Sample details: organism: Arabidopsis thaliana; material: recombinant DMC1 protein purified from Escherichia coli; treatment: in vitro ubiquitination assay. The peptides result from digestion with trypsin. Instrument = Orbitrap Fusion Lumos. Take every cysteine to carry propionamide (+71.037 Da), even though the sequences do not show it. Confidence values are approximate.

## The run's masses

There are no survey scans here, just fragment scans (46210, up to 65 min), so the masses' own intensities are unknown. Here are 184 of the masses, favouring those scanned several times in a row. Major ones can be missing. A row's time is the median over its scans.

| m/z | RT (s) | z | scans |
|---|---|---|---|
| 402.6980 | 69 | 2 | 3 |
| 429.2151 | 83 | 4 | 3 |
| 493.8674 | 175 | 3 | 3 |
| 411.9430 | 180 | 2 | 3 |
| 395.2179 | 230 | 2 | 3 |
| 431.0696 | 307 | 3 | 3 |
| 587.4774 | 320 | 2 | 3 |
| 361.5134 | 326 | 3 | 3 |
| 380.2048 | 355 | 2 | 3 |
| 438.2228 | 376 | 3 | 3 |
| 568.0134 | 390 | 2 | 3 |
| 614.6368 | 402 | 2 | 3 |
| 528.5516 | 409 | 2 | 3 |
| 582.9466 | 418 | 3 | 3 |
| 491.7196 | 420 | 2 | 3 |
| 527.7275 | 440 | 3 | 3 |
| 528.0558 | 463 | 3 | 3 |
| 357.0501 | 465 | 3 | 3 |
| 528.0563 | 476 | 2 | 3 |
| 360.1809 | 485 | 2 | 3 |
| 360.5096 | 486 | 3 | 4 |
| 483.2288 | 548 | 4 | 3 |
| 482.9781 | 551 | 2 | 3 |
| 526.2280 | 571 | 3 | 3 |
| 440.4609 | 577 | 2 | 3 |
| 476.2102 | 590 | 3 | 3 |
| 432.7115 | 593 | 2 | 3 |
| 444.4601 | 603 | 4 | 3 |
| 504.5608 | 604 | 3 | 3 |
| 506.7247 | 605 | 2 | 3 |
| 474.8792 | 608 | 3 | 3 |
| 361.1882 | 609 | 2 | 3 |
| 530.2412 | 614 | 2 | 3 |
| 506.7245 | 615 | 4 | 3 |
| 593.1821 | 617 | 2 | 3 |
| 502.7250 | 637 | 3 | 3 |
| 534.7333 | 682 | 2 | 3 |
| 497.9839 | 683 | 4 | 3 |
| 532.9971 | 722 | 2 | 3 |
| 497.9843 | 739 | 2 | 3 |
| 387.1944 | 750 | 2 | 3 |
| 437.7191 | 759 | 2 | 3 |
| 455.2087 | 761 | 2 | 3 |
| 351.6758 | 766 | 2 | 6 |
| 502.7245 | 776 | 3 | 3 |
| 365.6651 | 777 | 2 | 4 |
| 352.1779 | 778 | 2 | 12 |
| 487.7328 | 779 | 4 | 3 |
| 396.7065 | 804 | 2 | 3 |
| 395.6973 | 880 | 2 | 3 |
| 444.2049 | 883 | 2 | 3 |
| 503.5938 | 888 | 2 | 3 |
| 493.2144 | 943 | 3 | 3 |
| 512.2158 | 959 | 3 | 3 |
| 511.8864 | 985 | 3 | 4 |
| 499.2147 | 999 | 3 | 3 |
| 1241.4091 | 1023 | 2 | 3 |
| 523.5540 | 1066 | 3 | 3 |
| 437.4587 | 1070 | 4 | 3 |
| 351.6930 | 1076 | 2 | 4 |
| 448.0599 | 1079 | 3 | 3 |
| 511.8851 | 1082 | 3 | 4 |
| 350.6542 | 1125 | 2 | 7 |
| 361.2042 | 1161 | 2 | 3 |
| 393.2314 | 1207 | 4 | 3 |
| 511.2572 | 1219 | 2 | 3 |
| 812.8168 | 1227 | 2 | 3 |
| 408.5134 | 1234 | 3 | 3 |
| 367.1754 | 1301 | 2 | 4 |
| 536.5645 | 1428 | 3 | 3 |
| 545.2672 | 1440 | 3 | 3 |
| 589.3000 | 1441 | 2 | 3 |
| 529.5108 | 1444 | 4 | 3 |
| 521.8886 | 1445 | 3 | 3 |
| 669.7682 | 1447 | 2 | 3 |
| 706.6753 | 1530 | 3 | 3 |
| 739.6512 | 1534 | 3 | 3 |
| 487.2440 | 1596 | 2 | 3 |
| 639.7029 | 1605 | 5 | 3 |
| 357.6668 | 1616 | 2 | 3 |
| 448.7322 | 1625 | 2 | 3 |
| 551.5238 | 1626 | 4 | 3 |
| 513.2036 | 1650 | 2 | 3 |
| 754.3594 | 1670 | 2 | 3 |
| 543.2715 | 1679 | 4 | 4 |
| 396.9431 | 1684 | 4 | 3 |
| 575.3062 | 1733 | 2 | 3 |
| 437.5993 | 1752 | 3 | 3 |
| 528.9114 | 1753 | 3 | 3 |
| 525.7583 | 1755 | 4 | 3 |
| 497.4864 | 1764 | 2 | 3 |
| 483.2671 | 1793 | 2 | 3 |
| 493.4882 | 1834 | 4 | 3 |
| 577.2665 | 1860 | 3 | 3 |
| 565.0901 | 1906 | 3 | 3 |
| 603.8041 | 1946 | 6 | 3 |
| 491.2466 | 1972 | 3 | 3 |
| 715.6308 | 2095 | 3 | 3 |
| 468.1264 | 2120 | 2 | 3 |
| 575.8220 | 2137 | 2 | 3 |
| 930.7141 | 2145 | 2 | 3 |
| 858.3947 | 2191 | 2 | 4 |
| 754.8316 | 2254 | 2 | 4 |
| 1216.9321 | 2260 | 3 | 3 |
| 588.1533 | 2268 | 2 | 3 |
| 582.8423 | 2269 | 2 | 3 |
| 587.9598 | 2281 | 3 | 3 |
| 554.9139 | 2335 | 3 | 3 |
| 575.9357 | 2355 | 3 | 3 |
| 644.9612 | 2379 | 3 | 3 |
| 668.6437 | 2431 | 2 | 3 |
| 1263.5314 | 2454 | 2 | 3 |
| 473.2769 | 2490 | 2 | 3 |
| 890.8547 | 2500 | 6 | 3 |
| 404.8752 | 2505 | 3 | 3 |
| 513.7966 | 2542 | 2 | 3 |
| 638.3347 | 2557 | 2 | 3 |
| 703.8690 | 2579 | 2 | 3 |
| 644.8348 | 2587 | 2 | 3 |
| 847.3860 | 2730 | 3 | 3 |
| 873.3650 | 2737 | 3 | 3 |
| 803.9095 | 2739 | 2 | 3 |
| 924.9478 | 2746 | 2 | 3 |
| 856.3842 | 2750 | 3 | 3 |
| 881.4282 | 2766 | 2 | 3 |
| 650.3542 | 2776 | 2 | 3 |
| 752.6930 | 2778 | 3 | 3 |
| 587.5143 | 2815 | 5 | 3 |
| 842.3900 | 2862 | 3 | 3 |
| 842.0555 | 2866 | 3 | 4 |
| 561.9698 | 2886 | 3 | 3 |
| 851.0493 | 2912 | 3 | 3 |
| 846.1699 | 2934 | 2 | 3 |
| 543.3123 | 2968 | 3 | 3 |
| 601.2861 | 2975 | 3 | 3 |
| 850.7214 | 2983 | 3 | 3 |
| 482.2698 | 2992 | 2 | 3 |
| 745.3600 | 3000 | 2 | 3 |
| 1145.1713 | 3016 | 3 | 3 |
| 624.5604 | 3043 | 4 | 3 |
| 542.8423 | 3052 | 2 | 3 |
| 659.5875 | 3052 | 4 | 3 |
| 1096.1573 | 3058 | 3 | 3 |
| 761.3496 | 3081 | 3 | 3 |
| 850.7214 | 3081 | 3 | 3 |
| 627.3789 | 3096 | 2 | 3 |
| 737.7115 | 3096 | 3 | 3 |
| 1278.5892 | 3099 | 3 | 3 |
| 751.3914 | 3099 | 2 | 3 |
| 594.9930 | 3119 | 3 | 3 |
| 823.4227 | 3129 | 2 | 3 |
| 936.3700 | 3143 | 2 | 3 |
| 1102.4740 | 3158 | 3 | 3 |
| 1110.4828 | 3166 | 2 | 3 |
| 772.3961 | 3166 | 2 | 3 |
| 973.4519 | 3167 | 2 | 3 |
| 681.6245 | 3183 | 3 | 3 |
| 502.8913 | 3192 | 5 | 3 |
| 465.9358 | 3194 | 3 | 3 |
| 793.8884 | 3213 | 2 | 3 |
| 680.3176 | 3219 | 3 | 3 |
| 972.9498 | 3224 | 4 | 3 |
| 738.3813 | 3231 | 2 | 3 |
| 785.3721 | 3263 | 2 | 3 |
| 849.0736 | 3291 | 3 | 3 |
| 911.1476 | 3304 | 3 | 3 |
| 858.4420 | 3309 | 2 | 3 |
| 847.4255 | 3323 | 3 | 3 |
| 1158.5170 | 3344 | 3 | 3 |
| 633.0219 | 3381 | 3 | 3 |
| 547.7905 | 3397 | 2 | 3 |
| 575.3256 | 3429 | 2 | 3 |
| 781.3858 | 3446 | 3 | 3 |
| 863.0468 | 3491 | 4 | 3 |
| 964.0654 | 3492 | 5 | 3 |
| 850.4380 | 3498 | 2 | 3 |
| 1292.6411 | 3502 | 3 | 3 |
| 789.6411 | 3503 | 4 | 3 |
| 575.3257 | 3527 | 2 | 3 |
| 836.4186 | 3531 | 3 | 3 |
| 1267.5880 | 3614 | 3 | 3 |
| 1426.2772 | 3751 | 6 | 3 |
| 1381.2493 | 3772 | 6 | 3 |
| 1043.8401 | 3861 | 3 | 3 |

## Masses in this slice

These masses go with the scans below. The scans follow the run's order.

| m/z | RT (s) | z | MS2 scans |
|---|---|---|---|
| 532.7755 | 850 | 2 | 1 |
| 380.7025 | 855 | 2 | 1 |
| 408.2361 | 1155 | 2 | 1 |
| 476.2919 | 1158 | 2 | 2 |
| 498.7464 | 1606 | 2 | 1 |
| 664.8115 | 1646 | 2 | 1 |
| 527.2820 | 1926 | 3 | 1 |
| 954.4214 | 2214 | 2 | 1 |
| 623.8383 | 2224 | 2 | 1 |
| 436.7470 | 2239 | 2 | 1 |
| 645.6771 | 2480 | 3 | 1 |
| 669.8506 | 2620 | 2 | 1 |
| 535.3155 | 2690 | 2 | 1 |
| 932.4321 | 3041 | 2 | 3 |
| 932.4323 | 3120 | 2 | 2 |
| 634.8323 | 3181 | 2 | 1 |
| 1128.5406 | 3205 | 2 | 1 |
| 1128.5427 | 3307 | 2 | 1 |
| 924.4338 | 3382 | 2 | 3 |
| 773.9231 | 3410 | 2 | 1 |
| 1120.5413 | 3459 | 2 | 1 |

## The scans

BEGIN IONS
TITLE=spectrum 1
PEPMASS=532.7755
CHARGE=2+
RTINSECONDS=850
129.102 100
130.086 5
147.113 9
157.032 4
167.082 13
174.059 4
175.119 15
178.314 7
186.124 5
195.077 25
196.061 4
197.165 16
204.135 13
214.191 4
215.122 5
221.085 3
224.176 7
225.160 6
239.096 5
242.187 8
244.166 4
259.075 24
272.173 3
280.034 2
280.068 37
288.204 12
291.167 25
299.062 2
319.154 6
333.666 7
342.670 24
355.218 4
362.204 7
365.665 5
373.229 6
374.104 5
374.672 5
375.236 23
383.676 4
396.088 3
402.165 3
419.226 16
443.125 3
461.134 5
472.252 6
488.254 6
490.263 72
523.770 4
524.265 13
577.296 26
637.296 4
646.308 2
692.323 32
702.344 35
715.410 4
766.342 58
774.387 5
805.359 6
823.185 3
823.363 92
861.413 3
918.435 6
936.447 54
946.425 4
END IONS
Proposed peptide: KLMDSAGASGK [confident]
Fragment matches:
| m/z | ion |
|---|---|
| 129.102 | y1-H2O+ |
| 130.086 | y1-NH3+ |
| 147.113 | y1+ |
| 186.124 | y2-H2O+ |
| 204.135 | y2+ |
| 214.191 | a2+ |
| 224.176 | b2-H2O+ |
| 225.160 | b2-NH3+ |
| 242.187 | b2+ |
| 291.167 | y3+ |
| 355.218 | b3-H2O+ |
| 362.204 | y4+ |
| 373.229 | b3+ |
| 419.226 | y5+ |
| 472.252 | y6-H2O+ |
| 488.254 | b4+ |
| 490.263 | y6+ |
| 523.770 | p-H2O++ |
| 524.265 | p-NH3++ |
| 577.296 | y7+ |
| 692.323 | y8+ |
| 774.387 | b8+ |
| 805.359 | y9-H2O+ |
| 823.363 | y9+ |
| 861.413 | b9+ |
| 918.435 | b10+ |
| 936.447 | y10+ |

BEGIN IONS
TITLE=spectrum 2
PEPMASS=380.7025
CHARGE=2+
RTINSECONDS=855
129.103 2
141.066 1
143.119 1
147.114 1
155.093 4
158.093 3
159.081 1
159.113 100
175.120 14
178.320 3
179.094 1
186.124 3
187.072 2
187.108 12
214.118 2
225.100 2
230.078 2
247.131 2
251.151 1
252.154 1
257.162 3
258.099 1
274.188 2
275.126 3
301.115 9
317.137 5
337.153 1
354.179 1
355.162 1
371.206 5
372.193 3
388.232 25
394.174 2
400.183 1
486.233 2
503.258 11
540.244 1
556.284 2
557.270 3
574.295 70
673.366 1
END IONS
Proposed peptide: SVADNVR [confident]
Fragment matches:
| m/z | ion |
|---|---|
| 158.093 | y1-NH3+ |
| 159.113 | a2+ |
| 175.120 | y1+ |
| 186.124 | internal-NV-CO |
| 187.072 | internal-AD |
| 187.108 | b2+ |
| 214.118 | internal-NV |
| 230.078 | internal-DN |
| 257.162 | y2-NH3+ |
| 274.188 | y2+ |
| 301.115 | internal-ADN |
| 355.162 | b4-H2O+ |
| 371.206 | y3-NH3+ |
| 372.193 | p-NH3++ |
| 388.232 | y3+ |
| 400.183 | internal-VADN |
| 486.233 | y4-NH3+ |
| 503.258 | y4+ |
| 556.284 | y5-H2O+ |
| 557.270 | y5-NH3+ |
| 574.295 | y5+ |
| 673.366 | y6+ |

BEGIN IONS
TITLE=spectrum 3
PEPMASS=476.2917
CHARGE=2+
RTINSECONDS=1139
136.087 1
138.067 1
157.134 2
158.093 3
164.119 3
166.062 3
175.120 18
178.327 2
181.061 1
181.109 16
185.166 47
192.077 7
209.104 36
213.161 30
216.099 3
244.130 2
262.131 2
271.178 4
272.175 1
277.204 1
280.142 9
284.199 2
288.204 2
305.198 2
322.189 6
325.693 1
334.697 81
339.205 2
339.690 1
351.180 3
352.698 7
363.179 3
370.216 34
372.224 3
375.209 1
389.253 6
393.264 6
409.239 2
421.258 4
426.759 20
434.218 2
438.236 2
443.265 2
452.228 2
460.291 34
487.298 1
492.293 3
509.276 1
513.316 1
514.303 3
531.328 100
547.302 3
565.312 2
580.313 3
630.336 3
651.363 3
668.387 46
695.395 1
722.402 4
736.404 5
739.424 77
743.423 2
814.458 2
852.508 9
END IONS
Proposed peptide: VLAHAATIR [confident]
Fragment matches:
| m/z | ion |
|---|---|
| 158.093 | y1-NH3+ |
| 175.120 | y1+ |
| 181.109 | internal-AH-CO |
| 185.166 | a2+ |
| 209.104 | internal-AH |
| 213.161 | b2+ |
| 244.130 | internal-AAT |
| 271.178 | y2-NH3+ |
| 280.142 | internal-AHA |
| 284.199 | b3+ |
| 288.204 | y2+ |
| 322.189 | internal-LAH |
| 325.693 | y6-H2O++ |
| 334.697 | y6++ |
| 351.180 | internal-AHAA |
| 370.216 | y7++ |
| 372.224 | y3-NH3+ |
| 389.253 | y3+ |
| 393.264 | a4+ |
| 421.258 | b4+ |
| 426.759 | y8++ |
| 443.265 | y4-NH3+ |
| 460.291 | y4+ |
| 492.293 | b5+ |
| 513.316 | y5-H2O+ |
| 514.303 | y5-NH3+ |
| 531.328 | y5+ |
| 651.363 | y6-NH3+ |
| 668.387 | y6+ |
| 722.402 | y7-NH3+ |
| 739.424 | y7+ |
| 852.508 | y8+ |

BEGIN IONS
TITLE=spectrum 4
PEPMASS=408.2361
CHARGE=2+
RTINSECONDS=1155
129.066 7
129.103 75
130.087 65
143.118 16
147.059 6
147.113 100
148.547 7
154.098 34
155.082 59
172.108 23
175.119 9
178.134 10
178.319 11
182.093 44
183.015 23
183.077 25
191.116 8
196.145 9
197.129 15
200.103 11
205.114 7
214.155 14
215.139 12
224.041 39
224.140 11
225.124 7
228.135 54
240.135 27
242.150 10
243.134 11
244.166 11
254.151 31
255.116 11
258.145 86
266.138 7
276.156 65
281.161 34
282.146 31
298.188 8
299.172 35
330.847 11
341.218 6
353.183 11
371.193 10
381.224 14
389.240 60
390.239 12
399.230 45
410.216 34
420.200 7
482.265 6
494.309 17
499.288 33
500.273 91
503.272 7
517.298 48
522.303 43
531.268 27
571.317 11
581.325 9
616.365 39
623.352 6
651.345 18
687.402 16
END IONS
Proposed peptide: QAVQIEK [confident]
Fragment matches:
| m/z | ion |
|---|---|
| 129.103 | y1-H2O+ |
| 130.087 | y1-NH3+ |
| 147.113 | y1+ |
| 172.108 | a2+ |
| 182.093 | b2-H2O+ |
| 183.077 | b2-NH3+ |
| 200.103 | b2+ |
| 214.155 | internal-QI-CO |
| 215.139 | internal-IE-CO |
| 225.124 | internal-IE-H2O |
| 228.135 | internal-VQ |
| 242.150 | internal-QI |
| 243.134 | internal-IE |
| 258.145 | y2-H2O+ |
| 276.156 | y2+ |
| 281.161 | b3-H2O+ |
| 282.146 | b3-NH3+ |
| 299.172 | b3+ |
| 341.218 | internal-VQI |
| 353.183 | internal-QIE-H2O |
| 371.193 | internal-QIE |
| 389.240 | y3+ |
| 399.230 | p-H2O++ |
| 499.288 | y4-H2O+ |
| 500.273 | y4-NH3+ |
| 517.298 | y4+ |
| 522.303 | b5-H2O+ |
| 616.365 | y5+ |
| 651.345 | b6-H2O+ |
| 687.402 | y6+ |

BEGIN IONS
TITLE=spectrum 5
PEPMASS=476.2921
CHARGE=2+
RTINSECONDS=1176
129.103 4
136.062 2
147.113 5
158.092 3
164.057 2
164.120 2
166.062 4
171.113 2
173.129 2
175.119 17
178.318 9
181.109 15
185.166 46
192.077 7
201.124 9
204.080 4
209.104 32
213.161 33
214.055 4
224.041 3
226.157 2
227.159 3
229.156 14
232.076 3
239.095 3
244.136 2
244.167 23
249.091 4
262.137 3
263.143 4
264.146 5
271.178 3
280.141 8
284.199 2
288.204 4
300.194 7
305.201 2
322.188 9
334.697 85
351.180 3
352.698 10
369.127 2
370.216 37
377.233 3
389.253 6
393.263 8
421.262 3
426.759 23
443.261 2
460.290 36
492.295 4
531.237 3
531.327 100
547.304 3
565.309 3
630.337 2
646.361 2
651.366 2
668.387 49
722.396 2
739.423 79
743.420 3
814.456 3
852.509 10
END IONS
Same precursor as scan 3. Recurring here: scan 3's y4+, y5+, y6+, y6++, y7+, y7++, y8+ and y8++.
Proposed peptide: VLAHAATIR [confident]
Fragment matches:
| m/z | ion |
|---|---|
| 158.092 | y1-NH3+ |
| 175.119 | y1+ |
| 181.109 | internal-AH-CO |
| 185.166 | a2+ |
| 209.104 | internal-AH |
| 213.161 | b2+ |
| 271.178 | y2-NH3+ |
| 280.141 | internal-AHA |
| 284.199 | b3+ |
| 288.204 | y2+ |
| 322.188 | internal-LAH |
| 334.697 | y6++ |
| 351.180 | internal-AHAA |
| 370.216 | y7++ |
| 389.253 | y3+ |
| 393.263 | a4+ |
| 421.262 | b4+ |
| 426.759 | y8++ |
| 443.261 | y4-NH3+ |
| 460.290 | y4+ |
| 492.295 | b5+ |
| 531.327 | y5+ |
| 651.366 | y6-NH3+ |
| 668.387 | y6+ |
| 722.396 | y7-NH3+ |
| 739.423 | y7+ |
| 852.509 | y8+ |

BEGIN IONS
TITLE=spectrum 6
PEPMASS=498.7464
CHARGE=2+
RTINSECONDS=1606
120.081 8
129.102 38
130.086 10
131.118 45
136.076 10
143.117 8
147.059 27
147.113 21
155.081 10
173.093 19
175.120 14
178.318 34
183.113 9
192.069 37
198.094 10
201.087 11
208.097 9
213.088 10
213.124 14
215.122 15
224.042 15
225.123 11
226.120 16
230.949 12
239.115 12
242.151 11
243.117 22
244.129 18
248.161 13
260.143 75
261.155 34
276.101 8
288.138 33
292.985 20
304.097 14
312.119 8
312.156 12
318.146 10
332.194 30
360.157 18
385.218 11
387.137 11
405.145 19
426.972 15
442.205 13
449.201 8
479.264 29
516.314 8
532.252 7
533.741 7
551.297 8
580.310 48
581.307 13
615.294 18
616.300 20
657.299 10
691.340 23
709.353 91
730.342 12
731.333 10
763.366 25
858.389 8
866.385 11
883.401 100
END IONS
Proposed peptide: LCETFANK [confident]
Fragment matches:
| m/z | ion |
|---|---|
| 120.081 | F immonium |
| 129.102 | y1-H2O+ |
| 130.086 | y1-NH3+ |
| 147.113 | y1+ |
| 244.129 | y2-NH3+ |
| 260.143 | a2+ |
| 261.155 | y2+ |
| 276.101 | internal-CE-CO |
| 288.138 | b2+ |
| 304.097 | internal-CE |
| 332.194 | y3+ |
| 387.137 | internal-CET-H2O |
| 405.145 | internal-CET |
| 442.205 | y7++ |
| 449.201 | internal-ETFA |
| 479.264 | y4+ |
| 580.310 | y5+ |
| 691.340 | y6-H2O+ |
| 709.353 | y6+ |
| 883.401 | y7+ |

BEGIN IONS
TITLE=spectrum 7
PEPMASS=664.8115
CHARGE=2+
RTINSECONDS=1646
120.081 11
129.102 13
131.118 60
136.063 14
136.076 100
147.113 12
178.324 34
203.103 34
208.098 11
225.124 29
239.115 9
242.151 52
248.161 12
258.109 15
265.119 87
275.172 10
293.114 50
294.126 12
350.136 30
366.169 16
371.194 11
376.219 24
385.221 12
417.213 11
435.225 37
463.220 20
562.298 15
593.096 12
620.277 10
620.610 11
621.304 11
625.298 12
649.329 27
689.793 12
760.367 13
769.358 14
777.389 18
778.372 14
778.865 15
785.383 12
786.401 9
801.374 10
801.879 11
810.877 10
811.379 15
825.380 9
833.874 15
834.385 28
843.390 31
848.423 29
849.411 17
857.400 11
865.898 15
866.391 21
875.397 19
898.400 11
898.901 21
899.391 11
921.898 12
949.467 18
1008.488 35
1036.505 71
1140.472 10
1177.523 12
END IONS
Proposed peptide: YESTAQSWTQK [confident]
Fragment matches:
| m/z | ion |
|---|---|
| 129.102 | y1-H2O+ |
| 136.076 | Y immonium |
| 147.113 | y1+ |
| 265.119 | a2+ |
| 275.172 | y2+ |
| 293.114 | b2+ |
| 376.219 | y3+ |
| 562.298 | y4+ |
| 649.329 | y5+ |
| 760.367 | y6-NH3+ |
| 777.389 | y6+ |
| 848.423 | y7+ |
| 949.467 | y8+ |
| 1036.505 | y9+ |

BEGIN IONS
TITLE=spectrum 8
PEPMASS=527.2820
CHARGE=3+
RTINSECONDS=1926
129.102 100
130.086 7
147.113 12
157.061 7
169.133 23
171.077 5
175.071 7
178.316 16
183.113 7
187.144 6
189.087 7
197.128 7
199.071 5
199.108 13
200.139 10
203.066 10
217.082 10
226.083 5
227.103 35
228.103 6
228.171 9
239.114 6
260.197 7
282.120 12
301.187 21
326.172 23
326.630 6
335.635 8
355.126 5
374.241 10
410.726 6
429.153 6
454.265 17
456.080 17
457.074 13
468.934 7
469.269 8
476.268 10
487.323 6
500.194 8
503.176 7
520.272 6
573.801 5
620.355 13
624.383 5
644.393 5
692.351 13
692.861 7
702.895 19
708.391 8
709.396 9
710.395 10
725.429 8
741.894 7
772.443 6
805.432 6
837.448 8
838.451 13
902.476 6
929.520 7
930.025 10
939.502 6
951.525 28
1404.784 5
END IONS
Proposed peptide: PVGSTVHNVEMKPGK [fairly confident]
Fragment matches:
| m/z | ion |
|---|---|
| 129.102 | y1-H2O+ |
| 130.086 | y1-NH3+ |
| 147.113 | y1+ |
| 169.133 | a2+ |
| 197.128 | b2+ |
| 301.187 | y3+ |
| 520.272 | y9++ |
| 692.351 | y13++ |
| 741.894 | y14++ |
| 902.476 | y8+ |

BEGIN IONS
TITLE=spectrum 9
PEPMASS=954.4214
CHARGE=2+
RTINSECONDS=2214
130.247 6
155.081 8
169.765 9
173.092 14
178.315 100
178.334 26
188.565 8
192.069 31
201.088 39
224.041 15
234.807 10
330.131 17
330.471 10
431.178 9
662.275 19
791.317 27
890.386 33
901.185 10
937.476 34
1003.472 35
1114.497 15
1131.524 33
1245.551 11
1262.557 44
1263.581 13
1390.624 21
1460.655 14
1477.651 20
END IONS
Proposed peptide: AEETSQMQLVEREEND [confident]
Fragment matches:
| m/z | ion |
|---|---|
| 173.092 | a2+ |
| 201.088 | b2+ |
| 330.131 | b3+ |
| 431.178 | b4+ |
| 662.275 | y5+ |
| 791.317 | y6+ |
| 890.386 | y7+ |
| 1003.472 | y8+ |
| 1114.497 | y9-NH3+ |
| 1131.524 | y9+ |
| 1245.551 | y10-NH3+ |
| 1262.557 | y10+ |
| 1390.624 | y11+ |
| 1477.651 | y12+ |

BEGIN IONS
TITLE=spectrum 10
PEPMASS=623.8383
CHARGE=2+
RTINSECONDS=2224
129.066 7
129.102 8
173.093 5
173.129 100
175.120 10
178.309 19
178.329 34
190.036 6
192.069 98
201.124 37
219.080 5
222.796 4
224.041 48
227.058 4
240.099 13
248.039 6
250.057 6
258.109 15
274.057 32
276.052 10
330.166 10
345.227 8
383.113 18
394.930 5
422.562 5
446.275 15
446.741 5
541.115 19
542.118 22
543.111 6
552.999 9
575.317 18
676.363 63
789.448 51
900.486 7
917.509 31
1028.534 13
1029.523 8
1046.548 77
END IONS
Proposed peptide: TVEQLTETGIR [confident]
Fragment matches:
| m/z | ion |
|---|---|
| 173.129 | a2+ |
| 175.120 | y1+ |
| 201.124 | b2+ |
| 240.099 | internal-EQ-H2O |
| 258.109 | internal-EQ |
| 330.166 | b3+ |
| 345.227 | y3+ |
| 446.275 | y4+ |
| 575.317 | y5+ |
| 676.363 | y6+ |
| 789.448 | y7+ |
| 900.486 | y8-NH3+ |
| 917.509 | y8+ |
| 1028.534 | y9-H2O+ |
| 1029.523 | y9-NH3+ |
| 1046.548 | y9+ |

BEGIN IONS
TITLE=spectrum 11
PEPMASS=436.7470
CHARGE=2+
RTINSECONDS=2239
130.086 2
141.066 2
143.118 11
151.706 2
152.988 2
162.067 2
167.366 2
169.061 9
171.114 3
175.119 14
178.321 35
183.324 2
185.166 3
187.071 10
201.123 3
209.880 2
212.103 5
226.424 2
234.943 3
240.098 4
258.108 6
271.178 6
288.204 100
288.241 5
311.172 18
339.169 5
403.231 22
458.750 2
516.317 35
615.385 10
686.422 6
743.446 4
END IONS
Proposed peptide: EGAVLDIR [confident]
Fragment matches:
| m/z | ion |
|---|---|
| 143.118 | internal-AV-CO |
| 169.061 | b2-H2O+ |
| 171.114 | internal-AV |
| 175.119 | y1+ |
| 187.071 | b2+ |
| 240.098 | b3-H2O+ |
| 258.108 | b3+ |
| 271.178 | y2-NH3+ |
| 288.204 | y2+ |
| 339.169 | b4-H2O+ |
| 403.231 | y3+ |
| 516.317 | y4+ |
| 615.385 | y5+ |
| 686.422 | y6+ |
| 743.446 | y7+ |

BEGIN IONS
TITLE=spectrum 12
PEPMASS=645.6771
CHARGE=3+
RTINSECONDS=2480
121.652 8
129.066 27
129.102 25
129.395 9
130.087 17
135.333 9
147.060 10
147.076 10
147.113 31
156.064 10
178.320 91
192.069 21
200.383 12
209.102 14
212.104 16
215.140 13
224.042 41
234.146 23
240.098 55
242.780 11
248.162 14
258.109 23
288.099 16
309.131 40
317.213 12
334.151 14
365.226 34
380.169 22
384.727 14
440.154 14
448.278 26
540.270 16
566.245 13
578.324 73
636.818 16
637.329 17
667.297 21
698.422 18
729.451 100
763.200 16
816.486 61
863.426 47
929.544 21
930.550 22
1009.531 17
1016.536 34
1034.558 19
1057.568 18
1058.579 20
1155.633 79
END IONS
Proposed peptide: GNHAWTLPEESSRPIIK [confident]
Fragment matches:
| m/z | ion |
|---|---|
| 129.102 | y1-H2O+ |
| 130.087 | y1-NH3+ |
| 147.113 | y1+ |
| 309.131 | b3+ |
| 334.151 | b6++ |
| 380.169 | b4+ |
| 566.245 | b5+ |
| 578.324 | y10++ |
| 667.297 | b6+ |
| 929.544 | y8+ |
| 930.550 | y8+ M+1 |
| 1058.579 | y9+ |
| 1155.633 | y10+ |

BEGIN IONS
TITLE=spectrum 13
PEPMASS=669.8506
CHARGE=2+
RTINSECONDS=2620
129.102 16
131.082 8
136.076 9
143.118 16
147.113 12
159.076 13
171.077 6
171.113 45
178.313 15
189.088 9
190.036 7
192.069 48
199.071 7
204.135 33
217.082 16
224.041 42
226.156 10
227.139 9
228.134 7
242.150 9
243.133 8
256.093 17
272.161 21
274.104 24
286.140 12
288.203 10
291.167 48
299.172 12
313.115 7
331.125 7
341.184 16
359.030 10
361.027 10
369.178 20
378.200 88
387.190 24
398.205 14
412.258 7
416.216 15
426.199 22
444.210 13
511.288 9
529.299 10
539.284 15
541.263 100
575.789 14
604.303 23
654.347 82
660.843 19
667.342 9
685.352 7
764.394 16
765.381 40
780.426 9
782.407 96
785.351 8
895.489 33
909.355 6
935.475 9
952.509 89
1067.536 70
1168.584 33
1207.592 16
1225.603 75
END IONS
Proposed peptide: LGTDGLQLYSSGK [confident]
Fragment matches:
| m/z | ion |
|---|---|
| 129.102 | y1-H2O+ |
| 131.082 | internal-GT-CO |
| 136.076 | Y immonium |
| 143.118 | a2+ |
| 147.113 | y1+ |
| 159.076 | internal-GT |
| 171.113 | b2+ |
| 189.088 | internal-TD-CO |
| 199.071 | internal-TD-H2O |
| 204.135 | y2+ |
| 217.082 | internal-TD |
| 242.150 | internal-LQ |
| 256.093 | internal-GTD-H2O |
| 272.161 | b3+ |
| 274.104 | internal-GTD |
| 286.140 | internal-DGL |
| 291.167 | y3+ |
| 299.172 | internal-GLQ |
| 331.125 | internal-GTDG |
| 369.178 | b4-H2O+ |
| 378.200 | y4+ |
| 387.190 | b4+ |
| 412.258 | internal-GLQL |
| 416.216 | a5+ |
| 426.199 | b5-H2O+ |
| 444.210 | b5+ |
| 539.284 | b6-H2O+ |
| 541.263 | y5+ |
| 575.789 | y11-H2O++ |
| 604.303 | y12-H2O++ |
| 654.347 | y6+ |
| 660.843 | p-H2O++ |
| 667.342 | b7-H2O+ |
| 685.352 | b7+ |
| 764.394 | y7-H2O+ |
| 765.381 | y7-NH3+ |
| 780.426 | b8-H2O+ |
| 782.407 | y7+ |
| 895.489 | y8+ |
| 952.509 | y9+ |
| 1067.536 | y10+ |
| 1168.584 | y11+ |
| 1207.592 | y12-H2O+ |
| 1225.603 | y12+ |

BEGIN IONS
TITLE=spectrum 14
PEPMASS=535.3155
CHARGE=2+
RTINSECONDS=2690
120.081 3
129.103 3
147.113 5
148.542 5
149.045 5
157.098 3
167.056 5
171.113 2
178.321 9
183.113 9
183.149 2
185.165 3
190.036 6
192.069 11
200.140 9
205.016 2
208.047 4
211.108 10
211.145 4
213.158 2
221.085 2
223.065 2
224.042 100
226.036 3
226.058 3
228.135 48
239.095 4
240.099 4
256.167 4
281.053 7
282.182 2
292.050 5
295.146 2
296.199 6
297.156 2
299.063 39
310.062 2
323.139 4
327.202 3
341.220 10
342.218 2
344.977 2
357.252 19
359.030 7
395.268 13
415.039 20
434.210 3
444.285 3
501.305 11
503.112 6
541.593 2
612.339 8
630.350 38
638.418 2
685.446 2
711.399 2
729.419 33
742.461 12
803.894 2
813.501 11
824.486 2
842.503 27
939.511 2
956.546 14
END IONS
Proposed peptide: LNLVEGSPIK [confident]
Fragment matches:
| m/z | ion |
|---|---|
| 129.103 | y1-H2O+ |
| 147.113 | y1+ |
| 183.149 | internal-PI-CO |
| 200.140 | a2+ |
| 211.108 | b2-NH3+ |
| 211.145 | internal-PI |
| 228.135 | b2+ |
| 327.202 | internal-NLV |
| 341.220 | b3+ |
| 357.252 | y3+ |
| 444.285 | y4+ |
| 501.305 | y5+ |
| 612.339 | y6-H2O+ |
| 630.350 | y6+ |
| 729.419 | y7+ |
| 824.486 | y8-H2O+ |
| 842.503 | y8+ |
| 956.546 | y9+ |

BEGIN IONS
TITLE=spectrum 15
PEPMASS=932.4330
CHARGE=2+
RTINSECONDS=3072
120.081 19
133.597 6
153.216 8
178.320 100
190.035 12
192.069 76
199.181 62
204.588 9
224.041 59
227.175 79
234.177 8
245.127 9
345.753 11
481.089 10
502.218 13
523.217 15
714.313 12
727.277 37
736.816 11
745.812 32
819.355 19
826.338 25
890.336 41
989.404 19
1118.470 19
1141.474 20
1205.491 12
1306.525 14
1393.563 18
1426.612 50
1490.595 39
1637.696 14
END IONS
Proposed peptide: IIFPSTSEVYGM(ox)CSDK [confident]
Fragment matches:
| m/z | ion |
|---|---|
| 120.081 | F immonium |
| 199.181 | a2+ |
| 227.175 | b2+ |
| 245.127 | internal-FP |
| 502.218 | internal-PSTSE |
| 523.217 | y4+ |
| 727.277 | y6+ |
| 736.816 | y13-H2O++ |
| 745.812 | y13++ |
| 819.355 | y14++ |
| 826.338 | y7-CH4SO+ |
| 890.336 | y7+ |
| 989.404 | y8+ |
| 1118.470 | y9+ |
| 1205.491 | y10+ |
| 1306.525 | y11+ |
| 1393.563 | y12+ |
| 1426.612 | y13-CH4SO+ |
| 1490.595 | y13+ |
| 1637.696 | y14+ |

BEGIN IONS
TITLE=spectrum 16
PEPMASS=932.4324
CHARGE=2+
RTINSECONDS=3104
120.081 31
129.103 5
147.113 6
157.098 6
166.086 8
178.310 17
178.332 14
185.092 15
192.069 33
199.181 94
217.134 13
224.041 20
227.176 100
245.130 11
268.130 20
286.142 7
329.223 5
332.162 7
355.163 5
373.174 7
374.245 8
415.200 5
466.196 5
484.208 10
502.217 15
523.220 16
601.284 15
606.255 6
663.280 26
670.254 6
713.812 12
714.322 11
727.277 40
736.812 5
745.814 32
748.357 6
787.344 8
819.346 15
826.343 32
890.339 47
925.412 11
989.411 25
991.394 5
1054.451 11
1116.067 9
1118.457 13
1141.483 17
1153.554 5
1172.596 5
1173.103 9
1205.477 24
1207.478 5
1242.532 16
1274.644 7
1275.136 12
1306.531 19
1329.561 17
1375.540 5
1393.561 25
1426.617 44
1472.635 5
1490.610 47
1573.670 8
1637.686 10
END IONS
Same precursor as scan 15. Shared peaks include scan 15's y9+, y10+, y11+, y12+, y13+, y13++, y14+ and y14++.
Proposed peptide: IIFPSTSEVYGM(ox)CSDK [confident]
Fragment matches:
| m/z | ion |
|---|---|
| 120.081 | F immonium |
| 129.103 | y1-H2O+ |
| 147.113 | y1+ |
| 157.098 | internal-PS-CO |
| 185.092 | internal-PS |
| 199.181 | a2+ |
| 217.134 | internal-FP-CO |
| 227.176 | b2+ |
| 245.130 | internal-FP |
| 268.130 | internal-PST-H2O |
| 286.142 | internal-PST |
| 332.162 | internal-FPS |
| 373.174 | internal-PSTS |
| 374.245 | b3+ |
| 502.217 | internal-PSTSE |
| 523.220 | y4+ |
| 601.284 | internal-PSTSEV |
| 606.255 | y5-CH4SO+ |
| 663.280 | y6-CH4SO+ |
| 670.254 | y5+ |
| 713.812 | y13-CH4SO++ |
| 727.277 | y6+ |
| 736.812 | y13-H2O++ |
| 745.814 | y13++ |
| 787.344 | y14-CH4SO++ |
| 819.346 | y14++ |
| 826.343 | y7-CH4SO+ |
| 890.339 | y7+ |
| 925.412 | y8-CH4SO+ |
| 989.411 | y8+ |
| 1054.451 | y9-CH4SO+ |
| 1118.457 | y9+ |
| 1141.483 | y10-CH4SO+ |
| 1205.477 | y10+ |
| 1242.532 | y11-CH4SO+ |
| 1306.531 | y11+ |
| 1329.561 | y12-CH4SO+ |
| 1375.540 | y12-H2O+ |
| 1393.561 | y12+ |
| 1426.617 | y13-CH4SO+ |
| 1490.610 | y13+ |
| 1637.686 | y14+ |

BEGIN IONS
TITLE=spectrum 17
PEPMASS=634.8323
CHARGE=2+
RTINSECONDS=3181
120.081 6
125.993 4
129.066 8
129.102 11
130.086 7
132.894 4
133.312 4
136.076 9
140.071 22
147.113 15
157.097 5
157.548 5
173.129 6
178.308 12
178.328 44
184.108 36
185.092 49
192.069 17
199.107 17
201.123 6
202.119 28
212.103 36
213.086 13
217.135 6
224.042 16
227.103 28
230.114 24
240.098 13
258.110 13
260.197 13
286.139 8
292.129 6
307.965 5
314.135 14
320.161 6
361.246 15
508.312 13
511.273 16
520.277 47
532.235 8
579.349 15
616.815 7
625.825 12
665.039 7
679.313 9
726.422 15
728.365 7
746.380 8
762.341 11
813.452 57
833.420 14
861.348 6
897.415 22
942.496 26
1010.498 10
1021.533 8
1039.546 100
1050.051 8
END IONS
Proposed peptide: QTPESFAFTLK [confident]
Fragment matches:
| m/z | ion |
|---|---|
| 120.081 | F immonium |
| 129.102 | y1-H2O+ |
| 130.086 | y1-NH3+ |
| 147.113 | y1+ |
| 199.107 | internal-TP |
| 202.119 | a2+ |
| 212.103 | b2-H2O+ |
| 213.086 | b2-NH3+ |
| 227.103 | internal-PE |
| 230.114 | b2+ |
| 260.197 | y2+ |
| 314.135 | internal-PES |
| 320.161 | internal-AFT |
| 361.246 | y3+ |
| 508.312 | y4+ |
| 511.273 | y9-H2O++ |
| 520.277 | y9++ |
| 579.349 | y5+ |
| 625.825 | p-H2O++ |
| 679.313 | internal-PESFAF |
| 726.422 | y6+ |
| 813.452 | y7+ |
| 942.496 | y8+ |
| 1021.533 | y9-H2O+ |
| 1039.546 | y9+ |

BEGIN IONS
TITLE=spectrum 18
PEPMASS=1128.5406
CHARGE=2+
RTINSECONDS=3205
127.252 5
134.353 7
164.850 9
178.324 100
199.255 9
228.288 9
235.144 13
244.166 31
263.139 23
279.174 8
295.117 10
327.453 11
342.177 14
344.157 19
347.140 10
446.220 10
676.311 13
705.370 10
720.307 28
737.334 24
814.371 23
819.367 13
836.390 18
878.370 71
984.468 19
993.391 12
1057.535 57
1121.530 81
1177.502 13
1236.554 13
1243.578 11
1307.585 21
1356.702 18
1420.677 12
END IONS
Proposed peptide: VYMTNQVIADPGGGM(ox)FISDPK [fairly confident]
Fragment matches:
| m/z | ion |
|---|---|
| 235.144 | a2+ |
| 244.166 | y2+ |
| 263.139 | b2+ |
| 342.177 | internal-NQV |
| 344.157 | internal-TNQ |
| 347.140 | internal-MTN |
| 446.220 | y4+ |
| 720.307 | b6-NH3+ |
| 737.334 | b6+ |
| 819.367 | b7-NH3+ |
| 836.390 | b7+ |
| 1057.535 | y11-CH4SO+ |
| 1121.530 | y11+ |
| 1236.554 | y12+ |
| 1307.585 | y13+ |
| 1420.677 | y14+ |

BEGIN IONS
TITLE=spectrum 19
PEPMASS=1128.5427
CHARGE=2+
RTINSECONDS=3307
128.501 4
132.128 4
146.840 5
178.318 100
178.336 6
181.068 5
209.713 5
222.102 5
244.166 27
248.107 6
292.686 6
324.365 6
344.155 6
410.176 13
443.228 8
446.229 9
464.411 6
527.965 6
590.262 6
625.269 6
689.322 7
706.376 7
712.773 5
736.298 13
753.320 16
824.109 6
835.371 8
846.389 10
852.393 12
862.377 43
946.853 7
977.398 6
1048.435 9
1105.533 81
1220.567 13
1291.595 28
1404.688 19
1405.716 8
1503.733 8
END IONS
Proposed peptide: VYM(ox)TNQVIADPGGGMFISDPK [confident]
Fragment matches:
| m/z | ion |
|---|---|
| 244.166 | y2+ |
| 344.155 | internal-TNQ |
| 410.176 | b3+ |
| 443.228 | internal-TNQV |
| 446.229 | y4+ |
| 625.269 | b5+ |
| 689.322 | b6-CH4SO+ |
| 706.376 | y6+ |
| 736.298 | b6-NH3+ |
| 753.320 | b6+ |
| 835.371 | b7-NH3+ |
| 852.393 | b7+ |
| 1105.533 | y11+ |
| 1220.567 | y12+ |
| 1291.595 | y13+ |
| 1404.688 | y14+ |
| 1503.733 | y15+ |

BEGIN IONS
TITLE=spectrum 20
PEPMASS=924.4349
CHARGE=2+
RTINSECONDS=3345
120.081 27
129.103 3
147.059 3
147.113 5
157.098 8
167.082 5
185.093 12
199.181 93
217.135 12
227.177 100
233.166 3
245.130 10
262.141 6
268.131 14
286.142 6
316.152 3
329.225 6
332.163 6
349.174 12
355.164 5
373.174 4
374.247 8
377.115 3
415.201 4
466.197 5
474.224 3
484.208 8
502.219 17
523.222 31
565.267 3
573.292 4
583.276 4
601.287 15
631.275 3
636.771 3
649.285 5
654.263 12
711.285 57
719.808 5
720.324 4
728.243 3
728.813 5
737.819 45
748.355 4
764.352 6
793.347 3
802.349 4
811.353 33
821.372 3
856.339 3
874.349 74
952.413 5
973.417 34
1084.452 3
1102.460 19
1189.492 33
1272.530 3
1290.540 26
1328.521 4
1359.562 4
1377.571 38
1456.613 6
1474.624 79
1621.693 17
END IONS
Against scan 16, the neutral mass is about 16.00 Da lighter. Recurring here: scan 16's b2+, b3+, y1+ and y4+. Moved by the same mass: scan 16's y5+ to 654.263, y6+ to 711.285, y7+ to 874.349, y8+ to 973.417, y9+ to 1102.460.
Proposed peptide: IIFPSTSEVYGMCSDK [confident]
Fragment matches:
| m/z | ion |
|---|---|
| 120.081 | F immonium |
| 129.103 | y1-H2O+ |
| 147.113 | y1+ |
| 157.098 | internal-PS-CO |
| 167.082 | internal-PS-H2O |
| 185.093 | internal-PS |
| 199.181 | a2+ |
| 217.135 | internal-FP-CO |
| 227.177 | b2+ |
| 245.130 | internal-FP |
| 262.141 | y2+ |
| 268.131 | internal-PST-H2O |
| 286.142 | internal-PST |
| 316.152 | internal-SEV |
| 332.163 | internal-FPS |
| 349.174 | y3+ |
| 373.174 | internal-PSTS |
| 374.247 | b3+ |
| 377.115 | internal-CSD |
| 502.219 | internal-PSTSE |
| 523.222 | y4+ |
| 601.287 | internal-PSTSEV |
| 636.771 | y11-H2O++ |
| 654.263 | y5+ |
| 711.285 | y6+ |
| 728.813 | y13-H2O++ |
| 737.819 | y13++ |
| 802.349 | y14-H2O++ |
| 811.353 | y14++ |
| 856.339 | y7-H2O+ |
| 874.349 | y7+ |
| 973.417 | y8+ |
| 1084.452 | y9-H2O+ |
| 1102.460 | y9+ |
| 1189.492 | y10+ |
| 1272.530 | y11-H2O+ |
| 1290.540 | y11+ |
| 1359.562 | y12-H2O+ |
| 1377.571 | y12+ |
| 1456.613 | y13-H2O+ |
| 1474.624 | y13+ |
| 1621.693 | y14+ |

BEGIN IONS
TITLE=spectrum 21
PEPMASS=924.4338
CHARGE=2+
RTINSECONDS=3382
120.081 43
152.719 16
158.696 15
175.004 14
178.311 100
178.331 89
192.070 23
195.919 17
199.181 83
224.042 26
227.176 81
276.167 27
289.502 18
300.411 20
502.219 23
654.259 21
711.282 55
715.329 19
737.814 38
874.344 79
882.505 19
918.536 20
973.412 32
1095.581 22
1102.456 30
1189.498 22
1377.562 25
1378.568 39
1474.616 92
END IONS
Same precursor as scan 20. Recurring here: scan 20's y6+, y7+, y8+, y9+, y10+, y12+, y13+ and y13++.
Proposed peptide: IIFPSTSEVYGMCSDK [confident]
Fragment matches:
| m/z | ion |
|---|---|
| 120.081 | F immonium |
| 199.181 | a2+ |
| 227.176 | b2+ |
| 654.259 | y5+ |
| 711.282 | y6+ |
| 737.814 | y13++ |
| 874.344 | y7+ |
| 973.412 | y8+ |
| 1102.456 | y9+ |
| 1189.498 | y10+ |
| 1377.562 | y12+ |
| 1378.568 | y12+ M+1 |
| 1474.616 | y13+ |

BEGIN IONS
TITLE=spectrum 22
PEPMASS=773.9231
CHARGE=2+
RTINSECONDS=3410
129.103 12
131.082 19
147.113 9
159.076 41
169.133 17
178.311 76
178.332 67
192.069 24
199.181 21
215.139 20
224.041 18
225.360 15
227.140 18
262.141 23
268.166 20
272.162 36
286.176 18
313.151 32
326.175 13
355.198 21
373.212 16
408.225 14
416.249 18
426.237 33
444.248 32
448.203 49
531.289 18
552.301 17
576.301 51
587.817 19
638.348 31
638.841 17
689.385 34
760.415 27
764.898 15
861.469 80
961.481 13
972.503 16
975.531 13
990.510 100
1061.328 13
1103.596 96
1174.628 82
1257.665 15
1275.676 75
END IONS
Proposed peptide: SALTALETALKGEDK [confident]
Fragment matches:
| m/z | ion |
|---|---|
| 129.103 | y1-H2O+ |
| 131.082 | a2+ |
| 147.113 | y1+ |
| 159.076 | b2+ |
| 215.139 | internal-LT |
| 262.141 | y2+ |
| 268.166 | internal-ALT-H2O |
| 272.162 | b3+ |
| 286.176 | internal-ALT |
| 355.198 | b4-H2O+ |
| 373.212 | b4+ |
| 416.249 | a5+ |
| 426.237 | b5-H2O+ |
| 444.248 | b5+ |
| 448.203 | y4+ |
| 552.301 | y10++ |
| 576.301 | y5+ |
| 587.817 | y11++ |
| 638.348 | y12++ |
| 689.385 | y6+ |
| 760.415 | y7+ |
| 861.469 | y8+ |
| 972.503 | y9-H2O+ |
| 990.510 | y9+ |
| 1103.596 | y10+ |
| 1174.628 | y11+ |
| 1257.665 | y12-H2O+ |
| 1275.676 | y12+ |

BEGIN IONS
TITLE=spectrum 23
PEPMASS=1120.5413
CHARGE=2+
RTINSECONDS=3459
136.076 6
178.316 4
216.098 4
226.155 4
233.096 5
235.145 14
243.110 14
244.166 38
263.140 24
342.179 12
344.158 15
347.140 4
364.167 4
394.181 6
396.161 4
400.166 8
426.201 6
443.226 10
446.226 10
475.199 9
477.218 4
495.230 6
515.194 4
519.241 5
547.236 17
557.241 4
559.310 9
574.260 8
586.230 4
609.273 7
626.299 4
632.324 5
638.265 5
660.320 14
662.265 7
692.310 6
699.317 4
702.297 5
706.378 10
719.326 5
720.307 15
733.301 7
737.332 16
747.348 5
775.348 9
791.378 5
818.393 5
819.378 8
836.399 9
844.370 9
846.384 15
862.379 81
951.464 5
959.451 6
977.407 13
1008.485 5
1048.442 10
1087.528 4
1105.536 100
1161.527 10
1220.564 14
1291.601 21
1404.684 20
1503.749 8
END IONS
Compared with scan 18, the neutral mass is about 16.00 Da lighter. Recurring here: scan 18's b2+, b6+, b7+, y2+ and y4+. Moved by the same mass: that scan's y11+ to 1105.536, y12+ to 1220.564, y13+ to 1291.601, y14+ to 1404.684.
Proposed peptide: VYMTNQVIADPGGGMFISDPK [confident]
Fragment matches:
| m/z | ion |
|---|---|
| 136.076 | Y immonium |
| 216.098 | internal-TN |
| 226.155 | y2-H2O+ |
| 233.096 | internal-MT |
| 235.145 | a2+ |
| 243.110 | internal-NQ |
| 244.166 | y2+ |
| 263.140 | b2+ |
| 342.179 | internal-NQV |
| 344.158 | internal-TNQ |
| 347.140 | internal-MTN |
| 394.181 | b3+ |
| 396.161 | internal-YMT |
| 400.166 | internal-PGGGM |
| 443.226 | internal-TNQV |
| 446.226 | y4+ |
| 475.199 | internal-MTNQ |
| 477.218 | b4-H2O+ |
| 495.230 | b4+ |
| 547.236 | internal-PGGGMF |
| 559.310 | y5+ |
| 609.273 | b5+ |
| 706.378 | y6+ |
| 719.326 | b6-H2O+ |
| 720.307 | b6-NH3+ |
| 737.332 | b6+ |
| 818.393 | b7-H2O+ |
| 819.378 | b7-NH3+ |
| 836.399 | b7+ |
| 951.464 | y9+ |
| 1008.485 | y10+ |
| 1087.528 | y11-H2O+ |
| 1105.536 | y11+ |
| 1220.564 | y12+ |
| 1291.601 | y13+ |
| 1404.684 | y14+ |
| 1503.749 | y15+ |

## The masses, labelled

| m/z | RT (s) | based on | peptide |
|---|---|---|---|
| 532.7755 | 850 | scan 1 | KLMDSAGASGK |
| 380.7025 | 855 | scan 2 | SVADNVR |
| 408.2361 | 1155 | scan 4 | QAVQIEK |
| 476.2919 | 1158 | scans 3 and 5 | VLAHAATIR |
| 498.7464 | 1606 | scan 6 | LCETFANK |
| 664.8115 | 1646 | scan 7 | YESTAQSWTQK |
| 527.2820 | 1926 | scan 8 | PVGSTVHNVEMKPGK |
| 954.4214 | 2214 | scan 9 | AEETSQMQLVEREEND |
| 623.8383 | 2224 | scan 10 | TVEQLTETGIR |
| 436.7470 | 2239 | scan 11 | EGAVLDIR |
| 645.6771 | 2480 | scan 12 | GNHAWTLPEESSRPIIK |
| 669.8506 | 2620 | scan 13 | LGTDGLQLYSSGK |
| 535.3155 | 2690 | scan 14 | LNLVEGSPIK |
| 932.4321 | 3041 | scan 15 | IIFPSTSEVYGM(ox)CSDK |
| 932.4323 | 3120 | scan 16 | IIFPSTSEVYGM(ox)CSDK |
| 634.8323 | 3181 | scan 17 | QTPESFAFTLK |
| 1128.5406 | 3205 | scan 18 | VYMTNQVIADPGGGM(ox)FISDPK |
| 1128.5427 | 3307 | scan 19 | VYM(ox)TNQVIADPGGGMFISDPK |
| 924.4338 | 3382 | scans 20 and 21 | IIFPSTSEVYGMCSDK |
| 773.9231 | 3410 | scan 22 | SALTALETALKGEDK |
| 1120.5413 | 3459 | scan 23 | VYMTNQVIADPGGGMFISDPK |